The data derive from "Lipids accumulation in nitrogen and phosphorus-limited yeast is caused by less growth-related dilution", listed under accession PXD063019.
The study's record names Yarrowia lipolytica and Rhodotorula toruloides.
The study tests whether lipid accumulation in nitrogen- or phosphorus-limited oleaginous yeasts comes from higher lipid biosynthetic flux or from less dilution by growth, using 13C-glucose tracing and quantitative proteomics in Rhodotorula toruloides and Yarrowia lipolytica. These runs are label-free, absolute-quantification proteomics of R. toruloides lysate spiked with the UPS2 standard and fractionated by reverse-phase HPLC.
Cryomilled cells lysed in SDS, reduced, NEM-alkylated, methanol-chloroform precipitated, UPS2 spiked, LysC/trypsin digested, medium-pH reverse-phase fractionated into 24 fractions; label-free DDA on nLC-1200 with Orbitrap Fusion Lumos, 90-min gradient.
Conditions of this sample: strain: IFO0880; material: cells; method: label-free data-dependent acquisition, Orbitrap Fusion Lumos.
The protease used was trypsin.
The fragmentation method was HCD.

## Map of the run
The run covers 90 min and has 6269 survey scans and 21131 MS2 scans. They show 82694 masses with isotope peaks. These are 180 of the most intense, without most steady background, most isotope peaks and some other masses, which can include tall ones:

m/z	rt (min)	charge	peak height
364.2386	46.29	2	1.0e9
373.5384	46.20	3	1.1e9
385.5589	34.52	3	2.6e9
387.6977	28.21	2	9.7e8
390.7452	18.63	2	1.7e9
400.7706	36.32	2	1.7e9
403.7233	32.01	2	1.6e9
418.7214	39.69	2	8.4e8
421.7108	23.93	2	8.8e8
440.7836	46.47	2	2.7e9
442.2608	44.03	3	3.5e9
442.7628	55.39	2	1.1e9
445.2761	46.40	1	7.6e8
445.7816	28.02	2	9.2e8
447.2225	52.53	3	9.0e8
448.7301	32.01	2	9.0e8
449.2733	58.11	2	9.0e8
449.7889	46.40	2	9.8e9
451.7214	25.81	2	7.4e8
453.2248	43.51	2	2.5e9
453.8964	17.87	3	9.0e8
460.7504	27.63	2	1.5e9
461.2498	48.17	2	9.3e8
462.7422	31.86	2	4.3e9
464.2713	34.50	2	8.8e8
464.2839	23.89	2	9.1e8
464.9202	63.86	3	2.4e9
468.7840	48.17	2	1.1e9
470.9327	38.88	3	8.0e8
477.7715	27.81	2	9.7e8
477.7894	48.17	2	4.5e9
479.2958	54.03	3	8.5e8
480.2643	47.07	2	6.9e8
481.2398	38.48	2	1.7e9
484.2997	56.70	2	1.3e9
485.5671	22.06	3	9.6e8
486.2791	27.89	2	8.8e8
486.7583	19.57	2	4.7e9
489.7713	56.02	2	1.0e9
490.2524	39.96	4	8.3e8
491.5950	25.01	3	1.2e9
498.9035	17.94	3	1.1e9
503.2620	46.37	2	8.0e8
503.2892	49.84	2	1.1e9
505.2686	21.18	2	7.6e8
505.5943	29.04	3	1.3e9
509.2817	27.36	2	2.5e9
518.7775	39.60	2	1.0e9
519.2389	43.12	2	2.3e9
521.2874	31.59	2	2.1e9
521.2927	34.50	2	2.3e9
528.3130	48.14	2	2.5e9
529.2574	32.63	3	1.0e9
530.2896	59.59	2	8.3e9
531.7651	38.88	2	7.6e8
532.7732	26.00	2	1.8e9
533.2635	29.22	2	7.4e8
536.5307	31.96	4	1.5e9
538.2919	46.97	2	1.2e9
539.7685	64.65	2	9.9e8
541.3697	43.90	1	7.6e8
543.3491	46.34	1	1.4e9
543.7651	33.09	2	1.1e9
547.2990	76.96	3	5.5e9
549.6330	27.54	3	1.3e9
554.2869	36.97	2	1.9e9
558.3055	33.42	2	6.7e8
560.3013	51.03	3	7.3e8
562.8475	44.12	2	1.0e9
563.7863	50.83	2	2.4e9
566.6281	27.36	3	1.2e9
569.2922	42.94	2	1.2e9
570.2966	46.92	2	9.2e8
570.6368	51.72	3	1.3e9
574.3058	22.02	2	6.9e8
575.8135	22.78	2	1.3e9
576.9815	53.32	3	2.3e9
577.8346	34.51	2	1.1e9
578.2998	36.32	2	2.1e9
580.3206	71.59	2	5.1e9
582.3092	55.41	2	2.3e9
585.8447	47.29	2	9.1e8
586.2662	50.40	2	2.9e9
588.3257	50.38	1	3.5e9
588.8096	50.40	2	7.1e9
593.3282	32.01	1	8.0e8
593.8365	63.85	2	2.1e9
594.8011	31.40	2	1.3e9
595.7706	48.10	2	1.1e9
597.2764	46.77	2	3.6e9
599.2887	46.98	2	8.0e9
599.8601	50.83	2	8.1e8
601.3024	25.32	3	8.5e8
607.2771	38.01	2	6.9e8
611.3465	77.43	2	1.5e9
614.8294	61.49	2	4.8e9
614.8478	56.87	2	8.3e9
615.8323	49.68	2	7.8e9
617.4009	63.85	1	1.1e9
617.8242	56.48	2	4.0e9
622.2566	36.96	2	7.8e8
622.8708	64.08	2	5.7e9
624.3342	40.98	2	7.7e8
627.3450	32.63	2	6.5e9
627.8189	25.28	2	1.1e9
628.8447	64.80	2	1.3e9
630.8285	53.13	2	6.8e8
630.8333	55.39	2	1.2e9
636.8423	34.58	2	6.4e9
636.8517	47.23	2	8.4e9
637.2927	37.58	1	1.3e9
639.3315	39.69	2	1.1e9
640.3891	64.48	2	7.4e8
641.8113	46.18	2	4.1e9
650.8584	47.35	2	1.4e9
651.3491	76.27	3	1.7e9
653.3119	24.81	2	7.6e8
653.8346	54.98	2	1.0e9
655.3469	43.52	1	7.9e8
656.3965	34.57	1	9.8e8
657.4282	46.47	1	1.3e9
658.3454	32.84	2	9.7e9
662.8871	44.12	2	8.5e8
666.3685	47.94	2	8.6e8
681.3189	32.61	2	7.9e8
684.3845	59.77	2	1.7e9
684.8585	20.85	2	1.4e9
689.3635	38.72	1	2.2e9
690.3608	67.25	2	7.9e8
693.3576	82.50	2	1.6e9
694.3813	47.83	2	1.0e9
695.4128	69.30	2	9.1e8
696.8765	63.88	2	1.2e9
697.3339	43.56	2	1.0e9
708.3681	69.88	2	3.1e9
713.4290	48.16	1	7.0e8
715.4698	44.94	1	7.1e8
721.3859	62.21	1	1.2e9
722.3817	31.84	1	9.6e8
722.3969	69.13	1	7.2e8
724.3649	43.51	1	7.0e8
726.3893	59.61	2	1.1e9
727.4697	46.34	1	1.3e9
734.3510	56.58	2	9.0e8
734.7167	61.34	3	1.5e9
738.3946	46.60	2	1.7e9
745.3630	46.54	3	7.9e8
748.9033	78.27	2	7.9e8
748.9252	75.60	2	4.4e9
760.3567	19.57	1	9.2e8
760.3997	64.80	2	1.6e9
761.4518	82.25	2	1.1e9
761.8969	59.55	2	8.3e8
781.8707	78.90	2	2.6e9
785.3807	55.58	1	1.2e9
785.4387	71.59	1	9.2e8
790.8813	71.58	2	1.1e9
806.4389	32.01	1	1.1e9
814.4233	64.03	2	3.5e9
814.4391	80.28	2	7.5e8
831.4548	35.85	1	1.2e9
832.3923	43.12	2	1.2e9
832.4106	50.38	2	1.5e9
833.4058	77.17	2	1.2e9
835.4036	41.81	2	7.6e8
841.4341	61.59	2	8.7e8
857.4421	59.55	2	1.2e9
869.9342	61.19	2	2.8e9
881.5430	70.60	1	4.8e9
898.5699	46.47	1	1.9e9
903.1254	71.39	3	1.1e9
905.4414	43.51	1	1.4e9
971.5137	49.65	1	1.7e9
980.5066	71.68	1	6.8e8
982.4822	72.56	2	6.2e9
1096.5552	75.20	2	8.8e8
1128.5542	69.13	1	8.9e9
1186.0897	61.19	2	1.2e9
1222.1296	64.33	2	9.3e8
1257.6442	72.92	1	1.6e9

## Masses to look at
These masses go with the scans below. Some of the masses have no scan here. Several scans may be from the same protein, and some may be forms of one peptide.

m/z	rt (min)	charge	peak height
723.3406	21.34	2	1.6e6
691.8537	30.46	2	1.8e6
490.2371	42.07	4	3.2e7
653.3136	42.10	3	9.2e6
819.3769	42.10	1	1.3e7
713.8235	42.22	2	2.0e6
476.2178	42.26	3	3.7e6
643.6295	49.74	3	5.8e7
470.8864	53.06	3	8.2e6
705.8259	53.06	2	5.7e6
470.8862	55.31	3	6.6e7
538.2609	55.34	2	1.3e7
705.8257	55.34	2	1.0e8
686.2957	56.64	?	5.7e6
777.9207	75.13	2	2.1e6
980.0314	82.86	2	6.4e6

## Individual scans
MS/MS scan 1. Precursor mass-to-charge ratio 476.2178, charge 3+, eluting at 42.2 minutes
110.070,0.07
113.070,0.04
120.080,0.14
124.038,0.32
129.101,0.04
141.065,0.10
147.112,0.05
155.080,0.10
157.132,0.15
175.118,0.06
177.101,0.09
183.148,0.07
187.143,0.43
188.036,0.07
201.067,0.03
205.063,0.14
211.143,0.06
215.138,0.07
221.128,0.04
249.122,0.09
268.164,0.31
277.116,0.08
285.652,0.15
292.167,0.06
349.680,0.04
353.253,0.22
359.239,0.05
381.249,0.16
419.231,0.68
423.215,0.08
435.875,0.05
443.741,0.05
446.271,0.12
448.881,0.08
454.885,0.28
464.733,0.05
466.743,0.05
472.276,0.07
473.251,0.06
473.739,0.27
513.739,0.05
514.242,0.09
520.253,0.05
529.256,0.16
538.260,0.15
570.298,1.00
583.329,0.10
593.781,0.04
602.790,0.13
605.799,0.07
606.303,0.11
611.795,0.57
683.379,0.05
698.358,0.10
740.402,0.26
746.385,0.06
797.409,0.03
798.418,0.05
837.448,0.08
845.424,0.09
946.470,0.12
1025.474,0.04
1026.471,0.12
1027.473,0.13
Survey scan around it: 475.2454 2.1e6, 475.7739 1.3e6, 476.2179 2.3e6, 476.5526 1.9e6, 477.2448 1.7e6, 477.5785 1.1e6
Annotation: 110.070 -> H immonium; 120.080 -> F immonium; 141.065 -> b2-CH4SO; 175.118 -> y1; 205.063 -> b2; 292.167 -> y5 2+; 349.680 -> y6 2+; 359.239 -> y3; 423.215 -> y7 2+; 446.271 -> y4; 454.885 -> precursor-CH4SO 3+; 464.733 -> y8-H2O 2+; 473.739 -> y8 2+; 529.256 -> y9-H2O 2+; 538.260 -> y9 2+; 583.329 -> y5; 602.790 -> y10-H2O 2+; 611.795 -> y10 2+; 698.358 -> y6; 845.424 -> y7; 946.470 -> y8
Shortlist:
1. GM[Oxidation]FETFDHSAIR (near certain, 99%)
Source protein: quinol--cytochrome-c reductase (RHTO0S_01e16226g, A0A061AGC8)
Probable co-eluting peptide: LPGLPPNSR, 2+, precursor 475.77. Ions: 211.143 -> b2; 268.164 -> b3; 381.249 -> b4; 570.298 -> y5; 683.379 -> y6; 740.402 -> y7

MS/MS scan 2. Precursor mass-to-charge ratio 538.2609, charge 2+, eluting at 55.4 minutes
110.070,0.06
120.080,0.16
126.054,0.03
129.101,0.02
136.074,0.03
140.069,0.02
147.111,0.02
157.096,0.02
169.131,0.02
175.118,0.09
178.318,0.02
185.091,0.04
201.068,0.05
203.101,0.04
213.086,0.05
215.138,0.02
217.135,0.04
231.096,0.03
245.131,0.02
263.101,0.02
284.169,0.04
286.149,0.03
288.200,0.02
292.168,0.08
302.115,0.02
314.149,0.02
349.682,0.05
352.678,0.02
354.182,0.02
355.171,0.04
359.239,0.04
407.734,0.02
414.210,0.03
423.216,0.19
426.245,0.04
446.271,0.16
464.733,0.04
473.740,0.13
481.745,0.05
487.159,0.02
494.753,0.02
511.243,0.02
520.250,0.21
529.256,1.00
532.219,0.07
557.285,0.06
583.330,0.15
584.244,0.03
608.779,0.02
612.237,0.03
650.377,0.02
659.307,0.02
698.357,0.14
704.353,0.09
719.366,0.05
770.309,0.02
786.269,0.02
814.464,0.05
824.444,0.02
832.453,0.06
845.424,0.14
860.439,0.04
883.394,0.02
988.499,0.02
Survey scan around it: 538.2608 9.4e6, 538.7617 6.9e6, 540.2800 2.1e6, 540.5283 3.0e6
Compared with scan 1, this peptide measures about 351.12 Da lighter. Recurring here: that scan's y4, y5, y5 2+, y6, y6 2+, y7, y7 2+ and y8 2+.
Annotation: 110.070 -> H immonium; 120.080 -> F immonium; 175.118 -> y1; 203.101 -> a2; 213.086 -> b2-H2O; 231.096 -> b2; 263.101 -> int(FD); 288.200 -> y2; 292.168 -> y5 2+; 349.682 -> y6 2+; 359.239 -> y3; 414.210 -> y7-H2O 2+; 423.216 -> y7 2+; 446.271 -> y4; 464.733 -> y8-H2O 2+; 473.740 -> y8 2+; 529.256 -> precursor-H2O 2+; 583.330 -> y5; 612.237 -> b5-H2O; 698.357 -> y6; 770.309 -> b7-H2O; 845.424 -> y7; 883.394 -> b8-H2O
Shortlist:
1. ETFDHSAIR (near certain, 99%)
Source protein: quinol--cytochrome-c reductase (RHTO0S_01e16226g, A0A061AGC8)

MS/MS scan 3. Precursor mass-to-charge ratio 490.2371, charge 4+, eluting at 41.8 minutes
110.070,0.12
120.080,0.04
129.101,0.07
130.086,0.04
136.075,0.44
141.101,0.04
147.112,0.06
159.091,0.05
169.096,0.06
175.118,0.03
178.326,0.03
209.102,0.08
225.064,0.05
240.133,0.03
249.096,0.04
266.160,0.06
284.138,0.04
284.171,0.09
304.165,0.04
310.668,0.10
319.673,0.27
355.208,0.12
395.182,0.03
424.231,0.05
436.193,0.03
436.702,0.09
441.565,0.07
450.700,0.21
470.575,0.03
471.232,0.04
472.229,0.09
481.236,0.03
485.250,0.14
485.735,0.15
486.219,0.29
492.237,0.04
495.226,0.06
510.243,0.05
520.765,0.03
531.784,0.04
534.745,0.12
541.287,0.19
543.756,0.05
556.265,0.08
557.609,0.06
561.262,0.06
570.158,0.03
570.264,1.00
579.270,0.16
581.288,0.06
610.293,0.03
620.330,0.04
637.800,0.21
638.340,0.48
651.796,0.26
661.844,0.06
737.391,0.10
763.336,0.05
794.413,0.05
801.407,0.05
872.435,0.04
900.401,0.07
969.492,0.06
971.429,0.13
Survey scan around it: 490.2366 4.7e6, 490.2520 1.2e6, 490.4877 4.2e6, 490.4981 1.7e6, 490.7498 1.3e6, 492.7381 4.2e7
Annotation: 110.070 -> H immonium; 129.101 -> y1-H2O; 130.086 -> y1-NH3; 136.075 -> Y immonium; 141.101 -> int(AP-CO); 147.112 -> y1; 159.091 -> W immonium; 169.096 -> int(AP); 209.102 -> int(HA); 240.133 -> int(APA); 266.160 -> y2-H2O; 284.138 -> int(PW); 284.171 -> y2; 319.673 -> y5 2+; 355.208 -> y3; 395.182 -> int(WAH); 450.700 -> b9-H2O 2+; 485.250 -> y8 2+; 485.735 -> precursor-H2O 4+; 486.219 -> b10-H2O 2+; 492.237 -> int(PWAH); 495.226 -> b10 2+; 520.765 -> y9 2+; 534.745 -> b11-H2O 2+; 541.287 -> y4; 543.756 -> b11 2+; 557.609 -> y15 3+; 570.264 -> b12-H2O 2+; 579.270 -> b12 2+; 581.288 -> y16 3+; 610.293 -> y17 3+; 638.340 -> y5; 651.796 -> b13-H2O 2+; 763.336 -> b8-H2O; 801.407 -> y6; 872.435 -> y7; 900.401 -> b9-H2O; 969.492 -> y8; 971.429 -> b10-H2O
Shortlist:
1. ESAADHGLHAPAYPWAHK (near certain, 99%)
Source protein: quinol--cytochrome-c reductase (RHTO0S_01e16226g, A0A061AGC8)

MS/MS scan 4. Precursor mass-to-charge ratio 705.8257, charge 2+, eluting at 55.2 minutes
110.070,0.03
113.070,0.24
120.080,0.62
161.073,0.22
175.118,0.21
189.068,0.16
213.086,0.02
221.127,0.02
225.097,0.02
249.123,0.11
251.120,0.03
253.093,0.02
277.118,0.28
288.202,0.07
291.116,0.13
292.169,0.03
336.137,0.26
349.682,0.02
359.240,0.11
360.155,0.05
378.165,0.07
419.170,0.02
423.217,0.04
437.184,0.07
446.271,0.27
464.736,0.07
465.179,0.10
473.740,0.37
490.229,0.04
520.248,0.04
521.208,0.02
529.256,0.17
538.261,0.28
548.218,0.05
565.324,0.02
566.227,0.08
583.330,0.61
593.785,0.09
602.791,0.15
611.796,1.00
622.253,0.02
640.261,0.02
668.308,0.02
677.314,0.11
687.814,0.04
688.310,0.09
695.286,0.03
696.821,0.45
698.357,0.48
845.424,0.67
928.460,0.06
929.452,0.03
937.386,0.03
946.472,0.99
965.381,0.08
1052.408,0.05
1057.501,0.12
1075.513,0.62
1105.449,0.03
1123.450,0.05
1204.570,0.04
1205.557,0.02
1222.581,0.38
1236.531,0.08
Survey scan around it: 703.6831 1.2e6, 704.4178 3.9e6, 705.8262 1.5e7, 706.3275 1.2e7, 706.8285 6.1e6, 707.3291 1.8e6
Compared with scan 1, the neutral mass is about 15.99 Da lighter. The peaks in common include scan 1's y6, y6 2+, y7, y7 2+, y8, y8 2+, y9 2+ and y10 2+. Shifted by that mass: that scan's b2 to 189.068.
Annotation: 110.070 -> H immonium; 120.080 -> F immonium; 161.073 -> a2; 175.118 -> y1; 189.068 -> b2; 221.127 -> int(TF-CO); 225.097 -> int(HS); 249.123 -> int(TF); 253.093 -> int(DH); 277.118 -> int(FE); 288.202 -> y2; 336.137 -> b3; 349.682 -> y6 2+; 359.240 -> y3; 360.155 -> int(FET-H2O); 378.165 -> int(FET); 423.217 -> y7 2+; 437.184 -> a4; 446.271 -> y4; 464.736 -> y8-H2O 2+; 465.179 -> b4; 473.740 -> y8 2+; 529.256 -> y9-H2O 2+; 538.261 -> y9 2+; 548.218 -> b5-H2O; 565.324 -> y5-H2O; 566.227 -> b5; 583.330 -> y5; 602.791 -> y10-H2O 2+; 611.796 -> y10 2+; 668.308 -> y11-H2O 2+; 677.314 -> y11 2+; 695.286 -> b6-H2O; 696.821 -> precursor-H2O 2+; 698.357 -> y6; 845.424 -> y7; 928.460 -> y8-H2O; 929.452 -> y8-NH3; 937.386 -> a8; 946.472 -> y8; 965.381 -> b8; 1052.408 -> b9; 1057.501 -> y9-H2O; 1075.513 -> y9; 1123.450 -> b10; 1204.570 -> y10-H2O; 1205.557 -> y10-NH3; 1222.581 -> y10; 1236.531 -> b11
Shortlist:
1. GMFETFDHSAIR (near certain, 99%)
Source protein: quinol--cytochrome-c reductase (RHTO0S_01e16226g, A0A061AGC8)

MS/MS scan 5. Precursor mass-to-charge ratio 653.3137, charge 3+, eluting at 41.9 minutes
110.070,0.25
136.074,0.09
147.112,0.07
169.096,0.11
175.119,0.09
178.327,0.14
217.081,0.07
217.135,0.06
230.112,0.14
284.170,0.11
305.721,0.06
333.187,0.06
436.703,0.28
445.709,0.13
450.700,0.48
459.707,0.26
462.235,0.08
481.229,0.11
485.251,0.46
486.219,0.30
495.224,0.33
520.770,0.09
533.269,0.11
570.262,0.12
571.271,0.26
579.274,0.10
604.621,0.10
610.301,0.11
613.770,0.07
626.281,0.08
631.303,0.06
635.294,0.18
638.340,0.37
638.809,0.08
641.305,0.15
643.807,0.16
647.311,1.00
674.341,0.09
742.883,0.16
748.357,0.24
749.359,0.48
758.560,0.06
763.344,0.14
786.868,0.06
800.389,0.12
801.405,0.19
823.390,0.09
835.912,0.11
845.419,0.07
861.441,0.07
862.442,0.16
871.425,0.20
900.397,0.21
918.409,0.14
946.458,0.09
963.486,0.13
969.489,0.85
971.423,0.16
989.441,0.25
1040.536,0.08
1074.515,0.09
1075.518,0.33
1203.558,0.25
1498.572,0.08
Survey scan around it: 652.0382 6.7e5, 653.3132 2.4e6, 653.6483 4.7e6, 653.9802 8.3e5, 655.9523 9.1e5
The same neutral mass as scan 3, at another charge and at about the same time. Shared peaks include that scan's y1, y2, y5, y6, y8, y8 2+, y9 2+ and y17 3+.
Annotation: 110.070 -> H immonium; 136.074 -> Y immonium; 147.112 -> y1; 169.096 -> int(AP); 217.081 -> b2; 230.112 -> int(SAA); 284.170 -> y2; 450.700 -> b9-H2O 2+; 459.707 -> b9 2+; 485.251 -> y8 2+; 486.219 -> b10-H2O 2+; 495.224 -> b10 2+; 520.770 -> y9 2+; 570.262 -> b12-H2O 2+; 579.274 -> b12 2+; 610.301 -> y17 3+; 638.340 -> y5; 647.311 -> precursor-H2O 3+; 674.341 -> y12 2+; 742.883 -> y13 2+; 763.344 -> b8-H2O; 800.389 -> y14 2+; 801.405 -> y6; 835.912 -> y15 2+; 862.442 -> y16-H2O 2+; 871.425 -> y16 2+; 900.397 -> b9-H2O; 918.409 -> b9; 969.489 -> y8; 971.423 -> b10-H2O; 989.441 -> b10; 1040.536 -> y9
Shortlist:
1. ESAADHGLHAPAYPWAHK (near certain, 99%)
Source protein: quinol--cytochrome-c reductase (RHTO0S_01e16226g, A0A061AGC8)

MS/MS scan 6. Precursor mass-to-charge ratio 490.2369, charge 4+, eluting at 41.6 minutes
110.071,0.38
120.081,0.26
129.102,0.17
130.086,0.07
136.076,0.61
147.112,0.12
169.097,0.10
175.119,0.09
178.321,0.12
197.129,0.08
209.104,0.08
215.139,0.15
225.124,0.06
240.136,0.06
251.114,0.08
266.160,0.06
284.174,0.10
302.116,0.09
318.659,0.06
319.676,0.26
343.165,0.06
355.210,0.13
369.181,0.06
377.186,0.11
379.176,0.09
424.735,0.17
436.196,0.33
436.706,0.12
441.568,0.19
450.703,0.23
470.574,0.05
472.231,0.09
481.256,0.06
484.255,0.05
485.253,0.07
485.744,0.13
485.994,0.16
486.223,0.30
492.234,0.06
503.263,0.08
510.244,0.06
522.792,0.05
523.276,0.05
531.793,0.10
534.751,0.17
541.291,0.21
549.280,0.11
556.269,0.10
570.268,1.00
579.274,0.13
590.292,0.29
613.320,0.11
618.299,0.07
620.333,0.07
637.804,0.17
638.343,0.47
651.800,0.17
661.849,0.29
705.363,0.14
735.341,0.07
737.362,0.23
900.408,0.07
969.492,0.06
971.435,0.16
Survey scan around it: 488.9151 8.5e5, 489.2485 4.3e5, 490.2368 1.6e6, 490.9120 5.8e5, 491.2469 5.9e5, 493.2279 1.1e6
Same neutral mass as scan 5, in a different charge state and at about the same time. Shared peaks include that scan's b12 2+, y1, y2, y5, y8 and y8 2+.
Annotation: 110.071 -> H immonium; 129.102 -> y1-H2O; 130.086 -> y1-NH3; 136.076 -> Y immonium; 147.112 -> y1; 169.097 -> int(AP); 209.104 -> int(HA); 240.136 -> int(APA); 284.174 -> y2; 319.676 -> y5 2+; 355.210 -> y3; 450.703 -> b9-H2O 2+; 485.253 -> y8 2+; 486.223 -> b10-H2O 2+; 492.234 -> int(PWAH); 523.276 -> y4-H2O; 534.751 -> b11-H2O 2+; 541.291 -> y4; 570.268 -> b12-H2O 2+; 579.274 -> b12 2+; 638.343 -> y5; 651.800 -> b13-H2O 2+; 900.408 -> b9-H2O; 969.492 -> y8; 971.435 -> b10-H2O
Shortlist:
1. ESAADHGLHAPAYPWAHK (very likely, 90%)
Source protein: quinol--cytochrome-c reductase (RHTO0S_01e16226g, A0A061AGC8)

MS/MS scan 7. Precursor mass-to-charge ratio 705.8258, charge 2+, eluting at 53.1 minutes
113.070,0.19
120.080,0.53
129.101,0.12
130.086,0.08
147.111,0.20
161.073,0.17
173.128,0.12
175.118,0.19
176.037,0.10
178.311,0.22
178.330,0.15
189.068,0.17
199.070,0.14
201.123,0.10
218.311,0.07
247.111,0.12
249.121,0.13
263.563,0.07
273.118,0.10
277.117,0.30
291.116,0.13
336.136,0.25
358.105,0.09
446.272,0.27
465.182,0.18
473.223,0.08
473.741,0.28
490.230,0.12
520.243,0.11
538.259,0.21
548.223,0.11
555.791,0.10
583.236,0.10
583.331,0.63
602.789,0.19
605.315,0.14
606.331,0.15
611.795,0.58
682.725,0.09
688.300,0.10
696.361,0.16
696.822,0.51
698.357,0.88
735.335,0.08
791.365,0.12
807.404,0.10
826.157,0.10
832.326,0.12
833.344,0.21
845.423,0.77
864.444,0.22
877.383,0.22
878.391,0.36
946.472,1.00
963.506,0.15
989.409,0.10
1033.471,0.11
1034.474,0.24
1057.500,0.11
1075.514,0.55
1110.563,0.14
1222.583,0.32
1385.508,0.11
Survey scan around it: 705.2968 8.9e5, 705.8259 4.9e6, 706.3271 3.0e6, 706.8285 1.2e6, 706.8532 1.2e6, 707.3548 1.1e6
Same precursor as scan 4, but 2 min earlier. The peaks in common include scan 4's y6, y7, y8, y8 2+, y9, y9 2+, y10 and y10 2+.
Annotation: 120.080 -> F immonium; 161.073 -> a2; 175.118 -> y1; 189.068 -> b2; 249.121 -> int(TF); 277.117 -> int(FE); 336.136 -> b3; 446.272 -> y4; 465.182 -> b4; 473.741 -> y8 2+; 538.259 -> y9 2+; 548.223 -> b5-H2O; 583.331 -> y5; 602.789 -> y10-H2O 2+; 611.795 -> y10 2+; 696.822 -> precursor-H2O 2+; 698.357 -> y6; 845.423 -> y7; 946.472 -> y8; 1057.500 -> y9-H2O; 1075.514 -> y9; 1222.583 -> y10
Shortlist:
1. GMFETFDHSAIR (near certain, 99%)
Source protein: quinol--cytochrome-c reductase (RHTO0S_01e16226g, A0A061AGC8)

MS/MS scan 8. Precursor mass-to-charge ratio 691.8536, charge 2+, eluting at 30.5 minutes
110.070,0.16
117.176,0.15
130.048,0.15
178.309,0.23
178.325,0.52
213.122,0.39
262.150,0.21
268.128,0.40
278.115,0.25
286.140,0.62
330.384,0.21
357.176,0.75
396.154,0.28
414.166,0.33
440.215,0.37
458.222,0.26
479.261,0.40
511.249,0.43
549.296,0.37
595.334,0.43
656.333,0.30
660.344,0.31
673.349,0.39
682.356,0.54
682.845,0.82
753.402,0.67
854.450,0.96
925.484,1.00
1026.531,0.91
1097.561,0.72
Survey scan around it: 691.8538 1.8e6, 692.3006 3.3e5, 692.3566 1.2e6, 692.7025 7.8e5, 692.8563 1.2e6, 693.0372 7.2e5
Annotation: 110.070 -> H immonium; 262.150 -> y2; 268.128 -> b3-H2O; 286.140 -> b3; 357.176 -> b4; 440.215 -> b5-H2O; 458.222 -> b5; 511.249 -> b6-H2O; 549.296 -> y11 2+; 595.334 -> y5; 682.356 -> y6; 682.845 -> precursor-H2O 2+; 753.402 -> y7; 854.450 -> y8; 925.484 -> y9; 1026.531 -> y10; 1097.561 -> y11
Shortlist:
1. [Acetyl]-ATAATATASPVHSR (near certain, 99%)
Source protein: Proteophosphoglycan ppg4 (AAT19DRAFT_13451, A0A2T0AEJ5)

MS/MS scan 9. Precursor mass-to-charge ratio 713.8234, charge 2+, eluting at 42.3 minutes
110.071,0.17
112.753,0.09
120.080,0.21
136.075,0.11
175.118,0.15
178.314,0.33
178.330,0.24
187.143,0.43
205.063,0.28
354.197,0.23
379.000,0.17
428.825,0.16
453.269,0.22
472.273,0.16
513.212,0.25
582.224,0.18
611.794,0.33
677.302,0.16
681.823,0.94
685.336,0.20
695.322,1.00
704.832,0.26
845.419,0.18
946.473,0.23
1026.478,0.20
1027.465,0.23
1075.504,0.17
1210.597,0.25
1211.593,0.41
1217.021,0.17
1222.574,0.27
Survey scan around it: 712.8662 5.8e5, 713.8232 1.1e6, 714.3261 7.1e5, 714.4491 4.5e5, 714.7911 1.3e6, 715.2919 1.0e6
Same neutral mass as scan 1, at another charge and at about the same time. Recurring here: scan 1's b2, y1, y7, y8 and y10 2+.
Annotation: 110.071 -> H immonium; 120.080 -> F immonium; 175.118 -> y1; 205.063 -> b2; 582.224 -> b5; 611.794 -> y10 2+; 681.823 -> precursor-CH4SO 2+; 845.419 -> y7; 946.473 -> y8; 1075.504 -> y9; 1222.574 -> y10
Shortlist:
1. GM[Oxidation]FETFDHSAIR (very likely, 90%)
Source protein: quinol--cytochrome-c reductase (RHTO0S_01e16226g, A0A061AGC8)

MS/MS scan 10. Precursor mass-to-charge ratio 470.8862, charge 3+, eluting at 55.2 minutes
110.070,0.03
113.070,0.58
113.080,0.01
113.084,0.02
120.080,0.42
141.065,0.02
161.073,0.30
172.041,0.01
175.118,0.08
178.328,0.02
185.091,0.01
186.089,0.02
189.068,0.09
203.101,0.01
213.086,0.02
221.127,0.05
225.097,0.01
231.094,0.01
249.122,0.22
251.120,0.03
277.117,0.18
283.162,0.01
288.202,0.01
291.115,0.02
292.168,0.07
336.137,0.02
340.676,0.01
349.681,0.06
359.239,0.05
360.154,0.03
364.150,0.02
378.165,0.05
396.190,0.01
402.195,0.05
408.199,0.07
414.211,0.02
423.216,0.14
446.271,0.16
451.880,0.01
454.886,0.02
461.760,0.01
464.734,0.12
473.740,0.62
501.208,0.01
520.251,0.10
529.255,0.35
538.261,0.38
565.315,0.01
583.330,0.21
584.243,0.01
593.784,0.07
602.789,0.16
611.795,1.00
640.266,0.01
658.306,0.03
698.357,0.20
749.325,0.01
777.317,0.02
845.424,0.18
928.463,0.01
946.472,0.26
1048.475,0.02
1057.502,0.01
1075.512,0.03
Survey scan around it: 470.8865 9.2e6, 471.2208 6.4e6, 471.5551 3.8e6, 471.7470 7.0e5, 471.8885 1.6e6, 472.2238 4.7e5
The same neutral mass as scan 4, in a different charge state and at about the same time. The peaks in common include that scan's y6 2+, y7, y7 2+, y8, y8 2+, y9, y9 2+ and y10 2+.
Annotation: 110.070 -> H immonium; 120.080 -> F immonium; 161.073 -> a2; 175.118 -> y1; 189.068 -> b2; 221.127 -> int(TF-CO); 225.097 -> int(HS); 249.122 -> int(TF); 277.117 -> int(FE); 283.162 -> y5-H2O 2+; 288.202 -> y2; 292.168 -> y5 2+; 336.137 -> b3; 340.676 -> y6-H2O 2+; 349.681 -> y6 2+; 359.239 -> y3; 360.154 -> int(FET-H2O); 364.150 -> int(TFD); 378.165 -> int(FET); 408.199 -> y10 3+; 414.211 -> y7-H2O 2+; 423.216 -> y7 2+; 446.271 -> y4; 451.880 -> y11 3+; 464.734 -> y8-H2O 2+; 473.740 -> y8 2+; 501.208 -> int(TFDH); 529.255 -> y9-H2O 2+; 538.261 -> y9 2+; 565.315 -> y5-H2O; 583.330 -> y5; 602.789 -> y10-H2O 2+; 611.795 -> y10 2+; 698.357 -> y6; 845.424 -> y7; 928.463 -> y8-H2O; 946.472 -> y8; 1057.502 -> y9-H2O; 1075.512 -> y9
Shortlist:
1. GMFETFDHSAIR (near certain, 99%)
Source protein: quinol--cytochrome-c reductase (RHTO0S_01e16226g, A0A061AGC8)

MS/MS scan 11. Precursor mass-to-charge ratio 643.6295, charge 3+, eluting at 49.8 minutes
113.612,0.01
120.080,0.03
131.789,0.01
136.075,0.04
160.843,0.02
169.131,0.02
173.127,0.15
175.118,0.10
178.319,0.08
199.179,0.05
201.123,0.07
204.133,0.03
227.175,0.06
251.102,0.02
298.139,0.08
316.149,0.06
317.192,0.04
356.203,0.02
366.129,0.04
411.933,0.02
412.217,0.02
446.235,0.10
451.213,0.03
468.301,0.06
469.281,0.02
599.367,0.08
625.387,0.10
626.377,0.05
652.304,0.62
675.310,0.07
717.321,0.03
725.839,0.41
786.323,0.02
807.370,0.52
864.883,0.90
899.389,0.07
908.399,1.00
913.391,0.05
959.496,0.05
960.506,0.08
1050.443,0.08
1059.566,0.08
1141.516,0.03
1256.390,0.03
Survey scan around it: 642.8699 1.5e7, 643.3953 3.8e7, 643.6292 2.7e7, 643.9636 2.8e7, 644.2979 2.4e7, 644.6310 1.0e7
Annotation: 120.080 -> F immonium; 136.075 -> Y immonium; 173.127 -> a2; 175.118 -> y1; 201.123 -> b2; 298.139 -> b3-H2O; 316.149 -> b3; 317.192 -> y3; 366.129 -> int(SDY); 446.235 -> y4; 652.304 -> y11 2+; 675.310 -> y6; 717.321 -> y12-NH3 2+; 725.839 -> y12 2+; 807.370 -> y13 2+; 864.883 -> y14 2+; 899.389 -> y15-H2O 2+; 908.399 -> y15 2+; 1050.443 -> y9
Shortlist:
1. LSDYFPRPYDNDEAAR (near certain, 99%)
Source protein: quinol--cytochrome-c reductase (RHTO0S_01e16226g, A0A061AGC8)

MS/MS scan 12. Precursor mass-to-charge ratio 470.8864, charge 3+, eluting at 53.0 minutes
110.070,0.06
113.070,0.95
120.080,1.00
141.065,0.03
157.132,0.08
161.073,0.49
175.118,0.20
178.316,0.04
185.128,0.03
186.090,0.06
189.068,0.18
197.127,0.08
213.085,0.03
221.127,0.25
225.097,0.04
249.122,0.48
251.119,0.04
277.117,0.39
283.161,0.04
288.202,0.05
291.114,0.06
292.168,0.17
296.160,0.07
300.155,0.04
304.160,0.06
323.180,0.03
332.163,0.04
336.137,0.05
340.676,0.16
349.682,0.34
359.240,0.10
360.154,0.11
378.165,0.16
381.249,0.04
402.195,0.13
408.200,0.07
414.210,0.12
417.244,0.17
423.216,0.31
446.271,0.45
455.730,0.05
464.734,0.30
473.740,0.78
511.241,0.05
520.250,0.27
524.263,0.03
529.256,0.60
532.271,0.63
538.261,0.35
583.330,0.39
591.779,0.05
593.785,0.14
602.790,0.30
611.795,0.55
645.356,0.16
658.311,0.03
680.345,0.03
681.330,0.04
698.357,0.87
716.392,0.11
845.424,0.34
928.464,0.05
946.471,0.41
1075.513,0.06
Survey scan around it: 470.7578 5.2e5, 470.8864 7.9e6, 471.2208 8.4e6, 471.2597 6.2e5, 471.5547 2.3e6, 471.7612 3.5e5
The same neutral mass as scan 7, at another charge and at about the same time. The peaks in common include that scan's y5, y6, y7, y8, y8 2+, y9, y9 2+ and y10 2+.
Annotation: 110.070 -> H immonium; 120.080 -> F immonium; 157.132 -> int(AI-CO); 161.073 -> a2; 175.118 -> y1; 185.128 -> int(AI); 189.068 -> b2; 221.127 -> int(TF-CO); 225.097 -> int(HS); 249.122 -> int(TF); 277.117 -> int(FE); 283.161 -> y5-H2O 2+; 288.202 -> y2; 292.168 -> y5 2+; 336.137 -> b3; 340.676 -> y6-H2O 2+; 349.682 -> y6 2+; 359.240 -> y3; 360.154 -> int(FET-H2O); 378.165 -> int(FET); 408.200 -> y10 3+; 414.210 -> y7-H2O 2+; 423.216 -> y7 2+; 446.271 -> y4; 464.734 -> y8-H2O 2+; 473.740 -> y8 2+; 529.256 -> y9-H2O 2+; 538.261 -> y9 2+; 583.330 -> y5; 602.790 -> y10-H2O 2+; 611.795 -> y10 2+; 680.345 -> y6-H2O; 681.330 -> y6-NH3; 698.357 -> y6; 845.424 -> y7; 928.464 -> y8-H2O; 946.471 -> y8; 1075.513 -> y9
Shortlist:
1. GMFETFDHSAIR (near certain, 99%)
Source protein: quinol--cytochrome-c reductase (RHTO0S_01e16226g, A0A061AGC8)

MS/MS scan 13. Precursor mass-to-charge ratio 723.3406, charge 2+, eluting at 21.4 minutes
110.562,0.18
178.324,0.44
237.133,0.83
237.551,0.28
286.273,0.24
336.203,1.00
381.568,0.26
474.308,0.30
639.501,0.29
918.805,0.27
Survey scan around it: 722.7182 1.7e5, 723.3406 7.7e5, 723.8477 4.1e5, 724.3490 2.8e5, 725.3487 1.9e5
Annotation: nothing assigned
Shortlist: unidentified

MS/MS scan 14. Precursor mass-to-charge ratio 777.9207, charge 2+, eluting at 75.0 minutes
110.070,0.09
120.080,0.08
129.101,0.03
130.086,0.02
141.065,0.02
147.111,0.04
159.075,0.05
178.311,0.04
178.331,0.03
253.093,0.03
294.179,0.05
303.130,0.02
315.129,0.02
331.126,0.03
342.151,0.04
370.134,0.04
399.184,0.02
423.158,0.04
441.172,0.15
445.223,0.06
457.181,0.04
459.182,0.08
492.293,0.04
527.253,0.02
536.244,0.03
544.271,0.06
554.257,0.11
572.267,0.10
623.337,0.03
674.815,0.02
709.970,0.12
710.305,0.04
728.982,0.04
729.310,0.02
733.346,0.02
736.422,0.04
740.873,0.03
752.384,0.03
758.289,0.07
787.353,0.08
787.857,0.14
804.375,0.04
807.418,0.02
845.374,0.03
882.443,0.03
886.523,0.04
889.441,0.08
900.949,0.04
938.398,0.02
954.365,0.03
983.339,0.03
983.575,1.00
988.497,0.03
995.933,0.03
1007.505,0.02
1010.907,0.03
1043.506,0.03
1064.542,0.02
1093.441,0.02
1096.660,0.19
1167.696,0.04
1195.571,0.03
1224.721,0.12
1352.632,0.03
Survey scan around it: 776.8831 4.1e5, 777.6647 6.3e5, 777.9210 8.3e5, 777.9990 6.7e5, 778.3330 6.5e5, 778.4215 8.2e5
Annotation: 129.101 -> y1-H2O; 130.086 -> y1-NH3; 147.111 -> y1; 303.130 -> a4; 315.129 -> int(N[Deamidated]AGA); 331.126 -> b4; 370.134 -> b5-H2O; 441.172 -> b6-H2O; 459.182 -> b6; 492.293 -> y9 2+; 544.271 -> a7; 554.257 -> b7-H2O; 572.267 -> b7; 623.337 -> int(PPDLSL); 886.523 -> y8; 983.575 -> y9; 1096.660 -> y10; 1167.696 -> y11; 1224.721 -> y12
Shortlist:
1. SGN[Deamidated]AGALPPDLSLITK (very likely, 85%)
Source protein: quinol--cytochrome-c reductase (RHTO0S_01e16226g, A0A061AGC8)

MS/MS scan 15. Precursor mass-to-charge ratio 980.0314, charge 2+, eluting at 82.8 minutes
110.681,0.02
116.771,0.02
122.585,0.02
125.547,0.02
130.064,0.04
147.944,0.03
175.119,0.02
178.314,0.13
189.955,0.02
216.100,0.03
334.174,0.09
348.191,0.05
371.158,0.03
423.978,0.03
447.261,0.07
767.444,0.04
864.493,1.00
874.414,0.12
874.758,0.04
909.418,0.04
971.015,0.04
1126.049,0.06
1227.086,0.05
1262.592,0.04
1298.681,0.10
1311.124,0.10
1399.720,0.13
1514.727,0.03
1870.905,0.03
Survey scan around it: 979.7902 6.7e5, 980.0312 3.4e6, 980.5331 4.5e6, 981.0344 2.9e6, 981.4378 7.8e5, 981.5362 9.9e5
Annotation: 175.119 -> y1; 334.174 -> b3; 348.191 -> int(YAL); 447.261 -> b4; 767.444 -> y7; 864.493 -> y8; 971.015 -> precursor-H2O 2+; 1298.681 -> y12; 1399.720 -> y13
Shortlist:
1. VYALLTGYVDPPPGVEIR (very likely, 90%)
Source protein: quinol--cytochrome-c reductase (RHTO0S_01e16226g, A0A061AGC8)

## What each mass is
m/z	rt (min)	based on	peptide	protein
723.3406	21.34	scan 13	unknown	-
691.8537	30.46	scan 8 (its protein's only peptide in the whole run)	[Acetyl]-ATAATATASPVHSR	Proteophosphoglycan ppg4 (A0A2T0AEJ5) (rests on one peptide)
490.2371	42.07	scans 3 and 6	ESAADHGLHAPAYPWAHK	quinol--cytochrome-c reductase (A0A061AGC8)
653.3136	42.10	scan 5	ESAADHGLHAPAYPWAHK	quinol--cytochrome-c reductase (A0A061AGC8)
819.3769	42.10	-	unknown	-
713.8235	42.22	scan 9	GM[Oxidation]FETFDHSAIR	quinol--cytochrome-c reductase (A0A061AGC8)
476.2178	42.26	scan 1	GM[Oxidation]FETFDHSAIR	quinol--cytochrome-c reductase (A0A061AGC8)
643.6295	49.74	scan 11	LSDYFPRPYDNDEAAR	quinol--cytochrome-c reductase (A0A061AGC8)
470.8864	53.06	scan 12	GMFETFDHSAIR	quinol--cytochrome-c reductase (A0A061AGC8)
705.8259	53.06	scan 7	GMFETFDHSAIR	quinol--cytochrome-c reductase (A0A061AGC8)
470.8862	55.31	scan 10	GMFETFDHSAIR	quinol--cytochrome-c reductase (A0A061AGC8)
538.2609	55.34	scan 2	ETFDHSAIR	quinol--cytochrome-c reductase (A0A061AGC8)
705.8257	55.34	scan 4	GMFETFDHSAIR	quinol--cytochrome-c reductase (A0A061AGC8)
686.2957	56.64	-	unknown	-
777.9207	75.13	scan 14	SGN[Deamidated]AGALPPDLSLITK	quinol--cytochrome-c reductase (A0A061AGC8)
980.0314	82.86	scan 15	VYALLTGYVDPPPGVEIR	quinol--cytochrome-c reductase (A0A061AGC8)

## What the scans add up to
- Scans 1, 2, 3, 4, 5, 6, 7, 9, 10, 11, 12, 14 and 15: 6 peptides of quinol--cytochrome-c reductase (RHTO0S_01e16226g, A0A061AGC8). These scans cover residues 71-100, 160-191 and 200-217 of its 315 residues.